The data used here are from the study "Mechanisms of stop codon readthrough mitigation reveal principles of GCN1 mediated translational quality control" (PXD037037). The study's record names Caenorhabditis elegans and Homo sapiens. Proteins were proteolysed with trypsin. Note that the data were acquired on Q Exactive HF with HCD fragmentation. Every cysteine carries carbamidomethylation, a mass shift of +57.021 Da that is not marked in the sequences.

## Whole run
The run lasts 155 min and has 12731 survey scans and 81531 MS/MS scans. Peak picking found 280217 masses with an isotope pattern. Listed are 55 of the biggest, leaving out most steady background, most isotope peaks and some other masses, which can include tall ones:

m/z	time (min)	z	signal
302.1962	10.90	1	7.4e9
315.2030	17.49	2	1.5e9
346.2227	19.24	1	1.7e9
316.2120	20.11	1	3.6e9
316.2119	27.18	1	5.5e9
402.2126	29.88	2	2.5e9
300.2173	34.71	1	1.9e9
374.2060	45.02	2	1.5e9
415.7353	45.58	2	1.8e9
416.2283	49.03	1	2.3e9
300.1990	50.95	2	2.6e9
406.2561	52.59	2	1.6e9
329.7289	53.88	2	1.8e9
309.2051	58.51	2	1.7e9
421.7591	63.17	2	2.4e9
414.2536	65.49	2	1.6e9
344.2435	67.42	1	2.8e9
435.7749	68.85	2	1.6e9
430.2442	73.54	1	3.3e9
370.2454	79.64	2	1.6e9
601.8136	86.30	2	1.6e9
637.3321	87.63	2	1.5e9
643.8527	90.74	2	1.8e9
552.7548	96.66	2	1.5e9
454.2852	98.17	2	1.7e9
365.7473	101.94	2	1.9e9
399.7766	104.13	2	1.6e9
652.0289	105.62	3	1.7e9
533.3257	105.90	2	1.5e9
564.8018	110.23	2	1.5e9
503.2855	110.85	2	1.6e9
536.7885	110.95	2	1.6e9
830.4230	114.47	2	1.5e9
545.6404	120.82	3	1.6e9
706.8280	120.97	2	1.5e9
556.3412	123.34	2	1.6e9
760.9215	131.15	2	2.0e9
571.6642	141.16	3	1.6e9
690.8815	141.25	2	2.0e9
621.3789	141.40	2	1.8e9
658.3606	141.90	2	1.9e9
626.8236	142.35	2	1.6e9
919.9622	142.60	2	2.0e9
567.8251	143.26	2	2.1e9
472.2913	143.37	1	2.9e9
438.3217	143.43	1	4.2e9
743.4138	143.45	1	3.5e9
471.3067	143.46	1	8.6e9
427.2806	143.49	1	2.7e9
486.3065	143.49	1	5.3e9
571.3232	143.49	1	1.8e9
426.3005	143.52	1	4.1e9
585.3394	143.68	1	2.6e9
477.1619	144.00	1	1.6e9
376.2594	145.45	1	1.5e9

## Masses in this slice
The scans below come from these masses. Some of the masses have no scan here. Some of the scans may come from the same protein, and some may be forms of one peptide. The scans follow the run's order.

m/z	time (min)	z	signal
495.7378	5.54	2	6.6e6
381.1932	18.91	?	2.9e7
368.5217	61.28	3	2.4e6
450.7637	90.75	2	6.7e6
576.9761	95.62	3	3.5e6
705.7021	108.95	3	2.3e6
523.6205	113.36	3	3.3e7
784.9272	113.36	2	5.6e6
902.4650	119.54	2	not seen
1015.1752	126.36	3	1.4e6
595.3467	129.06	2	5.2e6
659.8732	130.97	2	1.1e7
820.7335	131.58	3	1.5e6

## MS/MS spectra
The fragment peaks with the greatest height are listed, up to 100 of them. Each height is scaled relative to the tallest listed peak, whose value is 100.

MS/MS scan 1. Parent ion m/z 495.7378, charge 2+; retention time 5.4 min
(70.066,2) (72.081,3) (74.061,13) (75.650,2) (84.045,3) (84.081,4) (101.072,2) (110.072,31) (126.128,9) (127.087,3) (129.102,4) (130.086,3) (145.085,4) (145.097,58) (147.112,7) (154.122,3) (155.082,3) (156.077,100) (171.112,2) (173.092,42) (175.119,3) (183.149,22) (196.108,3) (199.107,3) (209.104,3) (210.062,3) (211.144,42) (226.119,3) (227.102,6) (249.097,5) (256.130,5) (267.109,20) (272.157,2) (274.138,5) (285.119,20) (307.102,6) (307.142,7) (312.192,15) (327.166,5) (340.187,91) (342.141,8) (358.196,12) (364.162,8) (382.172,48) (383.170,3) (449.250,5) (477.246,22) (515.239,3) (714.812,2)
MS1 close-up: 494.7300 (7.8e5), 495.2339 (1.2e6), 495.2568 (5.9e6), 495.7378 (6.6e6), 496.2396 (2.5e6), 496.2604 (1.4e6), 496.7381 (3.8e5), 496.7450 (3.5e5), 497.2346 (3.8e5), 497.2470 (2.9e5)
Labelled peaks: no ion series assigned
Best hit: no reliable match

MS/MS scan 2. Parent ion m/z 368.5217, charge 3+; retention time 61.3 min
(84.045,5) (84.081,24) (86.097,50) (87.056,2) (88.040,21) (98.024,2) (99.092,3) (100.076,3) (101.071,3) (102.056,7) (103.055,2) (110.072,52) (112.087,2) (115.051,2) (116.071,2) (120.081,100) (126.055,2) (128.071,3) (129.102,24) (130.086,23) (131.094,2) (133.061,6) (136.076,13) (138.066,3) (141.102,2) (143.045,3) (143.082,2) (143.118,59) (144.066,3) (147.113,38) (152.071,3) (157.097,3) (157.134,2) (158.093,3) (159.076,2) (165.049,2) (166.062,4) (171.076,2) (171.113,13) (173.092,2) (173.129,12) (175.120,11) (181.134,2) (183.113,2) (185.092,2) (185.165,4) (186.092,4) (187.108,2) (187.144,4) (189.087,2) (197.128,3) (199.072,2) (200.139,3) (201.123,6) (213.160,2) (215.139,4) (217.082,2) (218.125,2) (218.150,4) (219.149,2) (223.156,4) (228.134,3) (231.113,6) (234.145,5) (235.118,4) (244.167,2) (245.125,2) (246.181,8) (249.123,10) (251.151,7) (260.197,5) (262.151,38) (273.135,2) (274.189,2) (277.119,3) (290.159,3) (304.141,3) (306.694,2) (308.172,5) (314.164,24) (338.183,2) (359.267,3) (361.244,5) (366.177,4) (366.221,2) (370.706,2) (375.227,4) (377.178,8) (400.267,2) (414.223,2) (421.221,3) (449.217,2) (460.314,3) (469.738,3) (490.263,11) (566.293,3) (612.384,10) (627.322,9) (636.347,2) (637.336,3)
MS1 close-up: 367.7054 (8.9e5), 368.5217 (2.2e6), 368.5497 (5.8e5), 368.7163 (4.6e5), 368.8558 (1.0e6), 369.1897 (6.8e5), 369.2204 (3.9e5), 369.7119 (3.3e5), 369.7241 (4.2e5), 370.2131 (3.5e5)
Labelled peaks: E-H2O immonium = 84.045 | L/I immonium = 86.097 | D immonium = 88.040 | E immonium = 102.056 | H immonium = 110.072 | R-NH3 immonium = 112.087 | F immonium = 120.081 | y1-NH3 = 158.093 | internal SL-CO = 173.129 | y1 = 175.120 | internal SL-H2O = 183.113 | internal ES-CO = 189.087 | internal ES-H2O = 199.072 | internal SL = 201.123 | internal ES = 217.082 | internal LH-CO = 223.156 | y2-NH3 = 245.125 | a2 = 249.123 | internal LH = 251.151 | y2 = 262.151 | b2 = 277.119 | y5++ = 314.164 | internal SLH = 338.183 | internal HLD = 366.177 | y6++ = 370.706 | y3 = 377.178 | y7++ = 414.223 | y8-H2O++ = 469.738 | y4 = 490.263 | y5 = 627.322
Best hit: FESLHLDSR
P(correct): 0.99

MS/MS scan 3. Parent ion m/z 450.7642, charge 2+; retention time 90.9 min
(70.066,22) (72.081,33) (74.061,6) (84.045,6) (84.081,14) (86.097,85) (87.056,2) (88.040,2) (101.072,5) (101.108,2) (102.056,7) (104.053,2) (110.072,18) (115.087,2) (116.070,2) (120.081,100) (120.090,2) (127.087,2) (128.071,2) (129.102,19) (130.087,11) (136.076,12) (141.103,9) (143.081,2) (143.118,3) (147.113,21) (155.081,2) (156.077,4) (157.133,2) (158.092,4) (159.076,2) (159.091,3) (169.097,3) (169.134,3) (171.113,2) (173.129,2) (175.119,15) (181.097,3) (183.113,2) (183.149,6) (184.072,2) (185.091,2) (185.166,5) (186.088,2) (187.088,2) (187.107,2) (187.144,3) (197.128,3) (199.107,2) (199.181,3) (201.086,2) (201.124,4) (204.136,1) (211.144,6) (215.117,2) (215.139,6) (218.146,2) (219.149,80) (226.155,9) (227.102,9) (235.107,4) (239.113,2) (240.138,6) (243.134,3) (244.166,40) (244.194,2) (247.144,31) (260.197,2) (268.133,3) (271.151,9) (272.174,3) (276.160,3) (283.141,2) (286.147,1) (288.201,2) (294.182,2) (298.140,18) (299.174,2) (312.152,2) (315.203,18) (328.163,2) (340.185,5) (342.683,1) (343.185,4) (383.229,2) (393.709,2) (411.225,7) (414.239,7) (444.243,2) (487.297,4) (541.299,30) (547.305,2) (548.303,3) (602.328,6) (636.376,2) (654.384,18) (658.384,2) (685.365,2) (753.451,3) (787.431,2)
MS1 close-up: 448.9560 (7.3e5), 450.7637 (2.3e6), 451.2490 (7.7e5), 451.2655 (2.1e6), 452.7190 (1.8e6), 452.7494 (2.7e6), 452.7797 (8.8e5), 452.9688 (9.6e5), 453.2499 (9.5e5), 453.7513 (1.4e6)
Labelled peaks: P immonium = 70.066 | V immonium = 72.081 | E-H2O immonium = 84.045 | K-NH3 immonium = 84.081 | L/I immonium = 86.097 | K immonium = 101.108 | E immonium = 102.056 | F immonium = 120.081 | y1-H2O = 129.102 | y1-NH3 = 130.087 | internal AP-CO = 141.103 | y1 = 147.113 | internal AP = 169.097 | internal LP-CO = 183.149 | internal PE-CO = 199.107 | internal EA = 201.086 | internal LP = 211.144 | a2 = 219.149 | y2-H2O = 226.155 | internal PE = 227.102 | y2 = 244.166 | b2 = 247.144 | y5++ = 271.151 | internal PEA = 298.140 | y3 = 315.203 | internal LPE = 340.185 | internal LPEA = 411.225 | y4 = 444.243 | y5 = 541.299 | y6-H2O = 636.376 | y6 = 654.384 | y7 = 753.451
Best hit: FVLPEAPK
P(correct): 0.99

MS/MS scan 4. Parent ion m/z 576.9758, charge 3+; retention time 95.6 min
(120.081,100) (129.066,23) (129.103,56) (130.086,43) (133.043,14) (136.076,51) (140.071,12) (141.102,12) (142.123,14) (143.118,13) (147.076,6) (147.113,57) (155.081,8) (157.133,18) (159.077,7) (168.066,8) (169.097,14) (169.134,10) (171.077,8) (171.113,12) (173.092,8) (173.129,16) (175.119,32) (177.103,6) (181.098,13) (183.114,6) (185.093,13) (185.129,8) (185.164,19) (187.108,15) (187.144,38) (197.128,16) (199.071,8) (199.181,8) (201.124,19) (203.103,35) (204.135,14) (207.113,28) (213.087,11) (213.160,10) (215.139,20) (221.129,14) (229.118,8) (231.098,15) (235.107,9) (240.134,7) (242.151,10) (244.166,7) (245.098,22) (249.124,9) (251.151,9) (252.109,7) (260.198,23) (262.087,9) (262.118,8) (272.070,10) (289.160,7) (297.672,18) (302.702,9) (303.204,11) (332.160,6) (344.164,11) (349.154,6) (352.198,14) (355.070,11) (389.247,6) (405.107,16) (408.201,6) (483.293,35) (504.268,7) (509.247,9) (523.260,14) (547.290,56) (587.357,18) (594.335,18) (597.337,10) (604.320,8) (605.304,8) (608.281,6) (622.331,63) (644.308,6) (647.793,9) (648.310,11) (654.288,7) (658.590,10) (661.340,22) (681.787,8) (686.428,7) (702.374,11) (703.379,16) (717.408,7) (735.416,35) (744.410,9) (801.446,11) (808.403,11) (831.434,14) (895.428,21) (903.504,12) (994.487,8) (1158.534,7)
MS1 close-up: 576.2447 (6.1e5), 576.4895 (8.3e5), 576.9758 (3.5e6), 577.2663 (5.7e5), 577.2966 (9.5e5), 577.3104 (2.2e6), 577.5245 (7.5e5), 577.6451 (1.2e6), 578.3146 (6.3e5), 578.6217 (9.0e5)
Labelled peaks: F immonium = 120.081 | y1-H2O = 129.103 | y1-NH3 = 130.086 | y1 = 147.113 | y2-NH3 = 187.108 | a2 = 187.144 | b2-H2O = 197.128 | y2 = 204.135 | b2 = 215.139 | y3 = 303.204 | internal PM[Oxidation]V = 344.164 | internal SFN = 349.154 | b3 = 352.198 | internal HNGV = 408.201 | y5-CH4SO = 483.293 | b5 = 523.260 | y5 = 547.290 | a6 = 594.335 | y6-CH4SO = 597.337 | b6-H2O = 604.320 | b6-NH3 = 605.304 | b6 = 622.331 | y6-NH3 = 644.308 | y6 = 661.340 | b7-H2O = 717.408 | b7 = 735.416 | y7-CH4SO = 744.410 | y7 = 808.403 | y8-CH4SO = 831.434 | y8 = 895.428 | b9-H2O = 903.504
Best hit: LTHNGVIVSFNPM[Oxidation]VGK
P(correct): 0.99

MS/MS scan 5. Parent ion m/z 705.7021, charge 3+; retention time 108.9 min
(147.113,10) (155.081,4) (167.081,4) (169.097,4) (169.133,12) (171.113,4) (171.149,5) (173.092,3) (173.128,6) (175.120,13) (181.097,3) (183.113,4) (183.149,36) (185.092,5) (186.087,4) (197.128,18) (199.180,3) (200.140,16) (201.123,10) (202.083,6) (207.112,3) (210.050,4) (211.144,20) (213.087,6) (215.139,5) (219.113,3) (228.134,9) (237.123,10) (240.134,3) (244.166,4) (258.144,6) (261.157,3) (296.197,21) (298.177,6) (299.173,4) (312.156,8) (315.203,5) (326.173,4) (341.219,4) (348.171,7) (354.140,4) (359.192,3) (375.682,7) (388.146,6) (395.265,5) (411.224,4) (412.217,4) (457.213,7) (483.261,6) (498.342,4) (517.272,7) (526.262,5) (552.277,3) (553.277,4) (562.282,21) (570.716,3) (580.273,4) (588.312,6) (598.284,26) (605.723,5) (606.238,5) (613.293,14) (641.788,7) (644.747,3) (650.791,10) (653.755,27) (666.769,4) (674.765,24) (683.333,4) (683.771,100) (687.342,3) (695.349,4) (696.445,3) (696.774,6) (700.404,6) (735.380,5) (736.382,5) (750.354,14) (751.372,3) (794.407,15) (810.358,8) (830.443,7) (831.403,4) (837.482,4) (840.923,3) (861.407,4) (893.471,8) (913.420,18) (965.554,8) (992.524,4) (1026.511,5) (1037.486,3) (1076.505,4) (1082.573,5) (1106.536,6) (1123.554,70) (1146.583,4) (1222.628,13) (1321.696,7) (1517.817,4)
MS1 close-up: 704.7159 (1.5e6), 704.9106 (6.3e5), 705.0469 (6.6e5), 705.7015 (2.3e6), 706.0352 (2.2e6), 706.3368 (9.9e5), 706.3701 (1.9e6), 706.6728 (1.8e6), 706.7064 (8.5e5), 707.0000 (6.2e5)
Labelled peaks: y1 = 175.120 | a2 = 183.149 | b2 = 211.144 | internal PVV = 296.197 | b3 = 298.177 | internal DPV = 312.156 | y6++ = 375.682 | internal SNAD = 388.146 | internal PVVV = 395.265 | internal DPVV = 411.224 | b4 = 412.217 | y7++ = 457.213 | b5 = 483.261 | y4 = 526.262 | y9-H2O++ = 553.277 | y9++ = 562.282 | b6-H2O = 580.273 | b6 = 598.284 | y5 = 613.293 | y6 = 750.354 | b8 = 794.407 | b9 = 893.471 | y7 = 913.420 | y8 = 1026.511 | y9-NH3 = 1106.536 | y9 = 1123.554 | y10 = 1222.628 | y11 = 1321.696 | y13 = 1517.817
Best hit: PLSNADPVVVPIYHSSTYR
P(correct): 0.99

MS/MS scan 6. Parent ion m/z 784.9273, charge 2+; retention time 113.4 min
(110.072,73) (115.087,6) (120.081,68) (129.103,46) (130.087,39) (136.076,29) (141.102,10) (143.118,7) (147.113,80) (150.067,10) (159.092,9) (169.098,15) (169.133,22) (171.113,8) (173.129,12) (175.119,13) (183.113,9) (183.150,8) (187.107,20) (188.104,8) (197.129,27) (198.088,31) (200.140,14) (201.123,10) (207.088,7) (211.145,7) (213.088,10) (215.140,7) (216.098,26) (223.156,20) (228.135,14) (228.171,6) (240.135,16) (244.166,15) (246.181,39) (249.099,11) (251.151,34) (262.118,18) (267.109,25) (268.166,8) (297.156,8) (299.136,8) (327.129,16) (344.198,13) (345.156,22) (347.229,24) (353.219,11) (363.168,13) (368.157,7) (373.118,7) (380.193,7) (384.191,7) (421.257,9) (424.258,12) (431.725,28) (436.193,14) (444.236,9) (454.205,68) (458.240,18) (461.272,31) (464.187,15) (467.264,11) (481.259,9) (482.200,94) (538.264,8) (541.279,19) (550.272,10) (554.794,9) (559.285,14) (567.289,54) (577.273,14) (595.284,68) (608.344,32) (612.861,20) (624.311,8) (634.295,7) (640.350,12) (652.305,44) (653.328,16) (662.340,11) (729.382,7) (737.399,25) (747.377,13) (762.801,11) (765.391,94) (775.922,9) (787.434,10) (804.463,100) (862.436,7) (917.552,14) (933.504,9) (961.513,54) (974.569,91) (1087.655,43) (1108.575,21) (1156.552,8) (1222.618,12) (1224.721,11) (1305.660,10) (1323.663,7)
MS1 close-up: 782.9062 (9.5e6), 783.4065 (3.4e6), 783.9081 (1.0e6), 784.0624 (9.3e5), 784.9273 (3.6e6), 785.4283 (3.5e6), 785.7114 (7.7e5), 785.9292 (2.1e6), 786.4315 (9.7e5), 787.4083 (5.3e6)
Labelled peaks: H immonium = 110.072 | F immonium = 120.081 | y1-H2O = 129.103 | y1-NH3 = 130.087 | internal LG-CO = 143.118 | y1 = 147.113 | internal PV-CO = 169.133 | internal LG = 171.113 | internal TV-CO = 173.129 | internal TV-H2O = 183.113 | internal LP-CO = 183.150 | internal PV = 197.129 | internal TV = 201.123 | internal LP = 211.145 | a3 = 216.098 | internal HL-CO = 223.156 | y2-H2O = 228.171 | y2 = 246.181 | internal HL = 251.151 | internal FN = 262.118 | internal GLP = 268.166 | b4-H2O = 327.129 | internal PVF = 344.198 | internal FNT-H2O = 345.156 | y3 = 347.229 | internal FNT = 363.168 | internal Q[Deamidated]TH = 368.157 | internal HLGL = 421.257 | b9++ = 431.725 | a5 = 454.205 | internal PVFN = 458.240 | y4 = 461.272 | b5-H2O = 464.187 | b10++ = 481.259 | b5 = 482.200 | b11++ = 554.794 | internal PVFNT = 559.285 | a6 = 567.289 | b6-H2O = 577.273 | b6 = 595.284 | y5 = 608.344 | y11++ = 612.861 | a7 = 624.311 | b7-H2O = 634.295 | b7 = 652.305 | b13-H2O++ = 653.328 | b13++ = 662.340 | a8 = 737.399 | b8-H2O = 747.377 | b8 = 765.391 | p-H2O++ = 775.922 | y7-NH3 = 787.434 | y7 = 804.463 | b9 = 862.436 | y8 = 917.552 | b10 = 961.513 | y9 = 974.569 | y10 = 1087.655 | b11 = 1108.575 | b12 = 1222.618 | y11 = 1224.721 | b13-H2O = 1305.660 | b13 = 1323.663
Best hit: GGQ[Deamidated]THLGLPVFNTVK
P(correct): 0.90

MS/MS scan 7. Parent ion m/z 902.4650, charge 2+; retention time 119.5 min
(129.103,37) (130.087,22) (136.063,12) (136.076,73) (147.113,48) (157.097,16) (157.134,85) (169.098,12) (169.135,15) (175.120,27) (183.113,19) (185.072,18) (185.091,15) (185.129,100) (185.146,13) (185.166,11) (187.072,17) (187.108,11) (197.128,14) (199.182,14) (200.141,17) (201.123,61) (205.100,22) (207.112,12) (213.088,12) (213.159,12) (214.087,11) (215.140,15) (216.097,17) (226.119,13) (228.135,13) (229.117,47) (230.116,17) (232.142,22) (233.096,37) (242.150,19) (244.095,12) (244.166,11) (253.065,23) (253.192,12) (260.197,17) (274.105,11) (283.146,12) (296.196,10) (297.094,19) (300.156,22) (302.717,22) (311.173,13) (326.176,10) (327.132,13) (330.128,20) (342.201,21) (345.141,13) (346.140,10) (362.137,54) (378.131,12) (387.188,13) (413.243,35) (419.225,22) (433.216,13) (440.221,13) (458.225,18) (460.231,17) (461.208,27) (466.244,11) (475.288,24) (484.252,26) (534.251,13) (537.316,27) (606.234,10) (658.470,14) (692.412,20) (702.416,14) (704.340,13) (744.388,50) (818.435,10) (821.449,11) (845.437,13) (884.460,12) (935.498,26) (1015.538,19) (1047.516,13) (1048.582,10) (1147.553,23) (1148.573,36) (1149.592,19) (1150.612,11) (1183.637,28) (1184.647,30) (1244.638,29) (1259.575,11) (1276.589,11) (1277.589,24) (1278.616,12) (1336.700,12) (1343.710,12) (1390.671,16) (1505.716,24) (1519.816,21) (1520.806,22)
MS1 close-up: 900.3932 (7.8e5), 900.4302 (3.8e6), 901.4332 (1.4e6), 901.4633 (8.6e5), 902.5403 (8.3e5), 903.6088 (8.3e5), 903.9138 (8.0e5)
Labelled peaks: y1-H2O = 129.103 | y1-NH3 = 130.087 | y1 = 147.113 | y2-NH3 = 187.108 | a2 = 205.100 | b2 = 233.096 | b3 = 362.137 | y5 = 419.225 | b4 = 461.208 | y6 = 534.251 | y8 = 744.388 | y9 = 845.437 | b8-H2O = 884.460 | y11 = 1015.538 | y13 = 1244.638 | y14 = 1343.710
Best hit: TMEVVTQLGTPLDGSAGK
P(correct): 0.99

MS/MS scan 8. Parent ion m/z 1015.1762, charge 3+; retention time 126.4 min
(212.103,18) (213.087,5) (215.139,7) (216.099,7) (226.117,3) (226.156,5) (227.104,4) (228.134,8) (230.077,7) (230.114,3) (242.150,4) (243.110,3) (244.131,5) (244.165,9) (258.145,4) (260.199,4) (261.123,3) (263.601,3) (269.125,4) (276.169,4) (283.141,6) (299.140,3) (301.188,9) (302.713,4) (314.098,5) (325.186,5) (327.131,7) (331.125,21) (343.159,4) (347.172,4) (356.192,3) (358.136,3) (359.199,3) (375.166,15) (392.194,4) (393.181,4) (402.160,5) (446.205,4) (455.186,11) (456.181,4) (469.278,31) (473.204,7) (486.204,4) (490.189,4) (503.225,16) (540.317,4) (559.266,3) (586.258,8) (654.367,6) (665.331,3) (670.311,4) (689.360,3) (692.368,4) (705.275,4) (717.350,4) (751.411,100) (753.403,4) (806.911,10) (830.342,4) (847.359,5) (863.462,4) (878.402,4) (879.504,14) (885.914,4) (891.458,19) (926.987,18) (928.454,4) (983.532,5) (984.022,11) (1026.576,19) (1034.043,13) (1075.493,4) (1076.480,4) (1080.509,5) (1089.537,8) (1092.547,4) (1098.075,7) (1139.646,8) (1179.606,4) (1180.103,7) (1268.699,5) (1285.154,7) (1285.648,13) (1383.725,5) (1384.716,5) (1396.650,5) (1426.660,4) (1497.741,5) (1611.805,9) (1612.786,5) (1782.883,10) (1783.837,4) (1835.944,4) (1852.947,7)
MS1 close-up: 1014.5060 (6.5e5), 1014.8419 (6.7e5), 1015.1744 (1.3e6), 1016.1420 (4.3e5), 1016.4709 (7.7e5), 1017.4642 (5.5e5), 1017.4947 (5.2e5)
Labelled peaks: internal PN = 212.103 | internal DP = 213.087 | internal TL = 215.139 | internal TN = 216.099 | b3-H2O = 226.117 | y2-H2O = 226.156 | internal LN = 228.134 | internal ND = 230.077 | internal QT = 230.114 | internal LAG = 242.150 | b3 = 244.131 | y2 = 244.165 | internal FK = 276.169 | internal PGGA = 283.141 | y3 = 301.188 | internal NDP = 327.131 | internal TND = 331.125 | internal AGLN = 356.192 | internal PNY = 375.166 | internal ATND = 402.160 | b5-H2O = 455.186 | b5-NH3 = 456.181 | y5 = 469.278 | b5 = 473.204 | internal PNYQ = 503.225 | y6 = 540.317 | y8 = 654.367 | y14++ = 692.368 | y9 = 751.411 | b8-NH3 = 830.342 | b8 = 847.359 | y10 = 879.504 | y18++ = 891.458 | y19++ = 926.987 | y20++ = 983.532 | y11 = 1026.576 | y21++ = 1034.043 | b10 = 1076.480 | y22++ = 1098.075 | y12 = 1139.646 | y23++ = 1179.606 | y23++ 13C = 1180.103 | y13 = 1268.699 | y25++ = 1285.154 | y25++ 13C = 1285.648 | y14 = 1383.725 | y15 = 1497.741 | y16 = 1611.805 | y19-NH3 = 1835.944 | y19 = 1852.947
Best hit: AATNDPNYQTLAGLNNDEIFKPGGAPAGPK selected as M+2
P(correct): 0.99

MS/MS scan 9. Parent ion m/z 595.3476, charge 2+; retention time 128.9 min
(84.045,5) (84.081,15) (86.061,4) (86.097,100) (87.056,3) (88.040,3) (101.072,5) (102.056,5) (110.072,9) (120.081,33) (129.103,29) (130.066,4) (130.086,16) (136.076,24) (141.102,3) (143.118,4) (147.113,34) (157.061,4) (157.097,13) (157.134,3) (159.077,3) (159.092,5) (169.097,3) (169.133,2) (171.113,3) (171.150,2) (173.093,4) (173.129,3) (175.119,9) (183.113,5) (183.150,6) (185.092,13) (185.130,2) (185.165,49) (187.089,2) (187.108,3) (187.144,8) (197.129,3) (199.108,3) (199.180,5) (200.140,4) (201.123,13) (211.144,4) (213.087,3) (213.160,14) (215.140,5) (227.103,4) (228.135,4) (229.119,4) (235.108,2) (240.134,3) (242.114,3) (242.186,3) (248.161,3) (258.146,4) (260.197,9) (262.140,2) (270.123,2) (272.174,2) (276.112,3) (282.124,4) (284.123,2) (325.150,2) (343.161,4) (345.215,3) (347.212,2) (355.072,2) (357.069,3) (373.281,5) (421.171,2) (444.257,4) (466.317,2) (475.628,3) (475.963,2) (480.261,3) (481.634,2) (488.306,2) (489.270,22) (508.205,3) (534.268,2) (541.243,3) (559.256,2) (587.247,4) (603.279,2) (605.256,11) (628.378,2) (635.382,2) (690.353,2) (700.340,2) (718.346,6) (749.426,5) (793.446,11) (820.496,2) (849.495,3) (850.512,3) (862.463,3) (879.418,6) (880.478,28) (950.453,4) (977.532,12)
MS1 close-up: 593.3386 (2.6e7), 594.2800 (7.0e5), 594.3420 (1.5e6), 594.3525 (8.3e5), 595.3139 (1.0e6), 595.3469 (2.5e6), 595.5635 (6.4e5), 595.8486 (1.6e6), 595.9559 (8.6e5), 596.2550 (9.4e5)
Labelled peaks: K-NH3 immonium = 84.081 | L/I immonium = 86.097 | D immonium = 88.040 | F immonium = 120.081 | y1-H2O = 129.103 | y1-NH3 = 130.086 | y1 = 147.113 | internal PS-CO = 157.097 | internal GT = 159.077 | internal VP-CO = 169.133 | internal PS = 185.092 | a2 = 185.165 | internal VP = 197.129 | internal DI-CO = 201.123 | b2 = 213.160 | internal DI = 229.119 | internal PSG = 242.114 | y2-H2O = 242.186 | y2 = 260.197 | internal PSGT = 343.161 | y3 = 373.281 | internal GTFD = 421.171 | y9-H2O++ = 480.261 | y4 = 488.306 | y9++ = 489.270 | internal PSGTFD = 605.256 | y5 = 635.382 | y7 = 793.446 | y8-H2O = 862.463 | y8 = 880.478 | y9 = 977.532
Best hit: LVPSGTFDILK
P(correct): 0.99

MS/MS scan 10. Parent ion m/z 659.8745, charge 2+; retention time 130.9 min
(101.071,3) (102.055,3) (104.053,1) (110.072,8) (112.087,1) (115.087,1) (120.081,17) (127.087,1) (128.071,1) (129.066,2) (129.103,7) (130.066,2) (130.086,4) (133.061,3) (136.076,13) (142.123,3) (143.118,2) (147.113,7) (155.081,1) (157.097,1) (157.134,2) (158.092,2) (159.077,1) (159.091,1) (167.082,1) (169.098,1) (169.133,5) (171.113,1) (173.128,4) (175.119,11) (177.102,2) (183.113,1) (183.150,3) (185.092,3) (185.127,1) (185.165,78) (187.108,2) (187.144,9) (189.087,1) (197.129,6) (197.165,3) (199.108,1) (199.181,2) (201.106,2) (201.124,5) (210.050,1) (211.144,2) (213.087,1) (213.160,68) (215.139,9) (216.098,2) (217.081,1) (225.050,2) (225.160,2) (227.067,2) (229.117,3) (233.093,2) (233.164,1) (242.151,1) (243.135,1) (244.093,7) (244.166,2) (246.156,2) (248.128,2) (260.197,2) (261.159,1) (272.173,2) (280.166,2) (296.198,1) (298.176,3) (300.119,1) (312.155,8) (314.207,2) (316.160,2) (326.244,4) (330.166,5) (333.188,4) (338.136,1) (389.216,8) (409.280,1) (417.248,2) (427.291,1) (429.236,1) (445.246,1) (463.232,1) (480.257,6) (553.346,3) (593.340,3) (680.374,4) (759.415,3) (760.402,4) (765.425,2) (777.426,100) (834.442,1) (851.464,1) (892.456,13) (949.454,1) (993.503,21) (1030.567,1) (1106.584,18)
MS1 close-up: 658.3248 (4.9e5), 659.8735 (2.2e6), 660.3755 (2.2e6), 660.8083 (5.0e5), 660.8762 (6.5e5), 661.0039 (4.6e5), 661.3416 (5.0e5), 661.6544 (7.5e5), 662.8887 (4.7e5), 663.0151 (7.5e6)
Labelled peaks: R-NH3 immonium = 112.087 | F immonium = 120.081 | internal PS-CO = 157.097 | y1-NH3 = 158.092 | internal SA = 159.077 | internal PS-H2O = 167.082 | internal SL-CO = 173.128 | y1 = 175.119 | internal SL-H2O = 183.113 | internal PS = 185.092 | a2 = 185.165 | internal IT-CO = 187.144 | internal TD-CO = 189.087 | internal IT-H2O = 197.129 | internal SL = 201.124 | internal DP = 213.087 | b2 = 213.160 | internal IT = 215.139 | internal TD = 217.081 | internal LF-CO = 233.164 | y2 = 246.156 | internal LF = 261.159 | internal PSL-H2O = 280.166 | internal VIT-H2O = 296.198 | internal PSL = 298.176 | internal DPS = 300.119 | internal ITD-H2O = 312.155 | internal VIT = 314.207 | y3-NH3 = 316.160 | b3 = 326.244 | internal ITD = 330.166 | y3 = 333.188 | y7++ = 389.216 | b4-H2O = 409.280 | b4 = 427.291 | internal VITD = 429.236 | internal PSLF = 445.246 | y4-NH3 = 463.232 | y4 = 480.257 | y5 = 593.340 | y6 = 680.374 | y7-H2O = 759.415 | y7-NH3 = 760.402 | y7 = 777.426 | y8 = 892.456 | y9 = 993.503 | y10 = 1106.584
Best hit: LVITDPSLFSAR
P(correct): 0.99

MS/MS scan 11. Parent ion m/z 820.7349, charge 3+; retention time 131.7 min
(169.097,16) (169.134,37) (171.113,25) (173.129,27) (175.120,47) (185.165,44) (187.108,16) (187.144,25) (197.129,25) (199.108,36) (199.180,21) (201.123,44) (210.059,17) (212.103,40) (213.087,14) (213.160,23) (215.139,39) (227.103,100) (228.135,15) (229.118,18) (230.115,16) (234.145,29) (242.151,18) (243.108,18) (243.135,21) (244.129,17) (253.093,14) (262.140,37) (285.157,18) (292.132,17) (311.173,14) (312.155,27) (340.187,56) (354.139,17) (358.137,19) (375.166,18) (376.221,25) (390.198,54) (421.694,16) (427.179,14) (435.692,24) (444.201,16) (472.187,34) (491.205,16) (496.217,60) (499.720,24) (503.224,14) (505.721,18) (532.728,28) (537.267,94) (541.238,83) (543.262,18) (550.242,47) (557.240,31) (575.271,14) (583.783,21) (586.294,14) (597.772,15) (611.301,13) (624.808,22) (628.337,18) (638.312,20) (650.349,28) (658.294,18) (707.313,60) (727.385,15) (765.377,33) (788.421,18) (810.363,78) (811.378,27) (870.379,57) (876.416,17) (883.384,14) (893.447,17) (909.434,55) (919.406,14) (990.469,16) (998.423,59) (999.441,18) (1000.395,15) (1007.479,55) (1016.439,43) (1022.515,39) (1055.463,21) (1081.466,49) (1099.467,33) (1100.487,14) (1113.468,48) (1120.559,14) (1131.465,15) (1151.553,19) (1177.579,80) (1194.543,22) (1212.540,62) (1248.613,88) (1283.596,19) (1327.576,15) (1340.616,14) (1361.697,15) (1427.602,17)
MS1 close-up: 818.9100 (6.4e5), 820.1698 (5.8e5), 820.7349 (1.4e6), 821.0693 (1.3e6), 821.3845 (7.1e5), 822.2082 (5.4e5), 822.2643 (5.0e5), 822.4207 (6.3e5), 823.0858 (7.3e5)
Labelled peaks: internal LAG = 242.151 | b3 = 244.129 | y2 = 262.140 | internal GLN = 285.157 | internal THD = 354.139 | internal NQD = 358.137 | internal PNY = 375.166 | y4 = 390.198 | b8-NH3++ = 427.179 | b8++ = 435.692 | b9-NH3++ = 491.205 | b5 = 496.217 | b9++ = 499.720 | internal PNYQ = 503.224 | y5 = 537.267 | b10-H2O++ = 541.238 | b10++ = 550.242 | b11-H2O++ = 597.772 | y12++ = 624.808 | y6 = 650.349 | b7 = 707.313 | y7 = 765.377 | b8 = 870.379 | y8-NH3 = 876.416 | y8 = 893.447 | y9-NH3 = 990.469 | b9 = 998.423 | y9 = 1007.479 | b10-H2O = 1081.466 | b10 = 1099.467 | y10 = 1120.559 | y11 = 1177.579 | b11-H2O = 1194.543 | y12 = 1248.613 | b12 = 1283.596 | b13 = 1340.616 | y13 = 1361.697
Best hit: AATHDPNYQTLAGLNQDIFGADK
P(correct): 0.99

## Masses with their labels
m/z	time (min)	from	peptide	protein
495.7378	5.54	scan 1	not assigned	-
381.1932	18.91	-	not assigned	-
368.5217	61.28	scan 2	FESLHLDSR	cbl-1
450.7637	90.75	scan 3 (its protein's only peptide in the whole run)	FVLPEAPK	Fungal lipase-type domain-containing protein (H2KZV5) (rests on one peptide)
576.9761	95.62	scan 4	LTHNGVIVSFNPM[Oxidation]VGK	emc-1
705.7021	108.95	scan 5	PLSNADPVVVPIYHSSTYR	cbl-1
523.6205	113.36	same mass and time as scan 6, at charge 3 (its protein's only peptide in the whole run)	GGQ[Deamidated]THLGLPVFNTVK	SUCLG1 (rests on one peptide)
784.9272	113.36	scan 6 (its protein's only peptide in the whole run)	GGQ[Deamidated]THLGLPVFNTVK	SUCLG1 (rests on one peptide)
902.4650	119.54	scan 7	TMEVVTQLGTPLDGSAGK	Protein HGH1 homolog (Q9BL64)
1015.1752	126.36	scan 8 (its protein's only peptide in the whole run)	AATNDPNYQTLAGLNNDEIFKPGGAPAGPK selected as M+2	Uncharacterized protein (Q9U396) (rests on one peptide)
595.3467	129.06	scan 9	LVPSGTFDILK	emc-1
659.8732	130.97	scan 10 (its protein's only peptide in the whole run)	LVITDPSLFSAR	tank-1 (rests on one peptide)
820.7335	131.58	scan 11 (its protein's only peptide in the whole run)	AATHDPNYQTLAGLNQDIFGADK	Uncharacterized protein (Q9U396) (rests on one peptide)

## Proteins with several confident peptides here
- Scans 2 and 5: 2 peptides of plant cystathionine gamma-synthase (cbl-1, O02215). These scans cover residues 59-67 and 75-93 of its 451 residues.
- Scans 4 and 9: 2 peptides of ER membrane protein complex subunit 1 (emc-1, H2L0C0). These scans cover residues 553-568 and 900-910 of its 946 residues.
- Scans 8 and 11: 2 peptides of Uncharacterized protein (CELE_R08A2.1, Q9U396). These scans cover residues 157-186 and 237-259 of its 262 residues.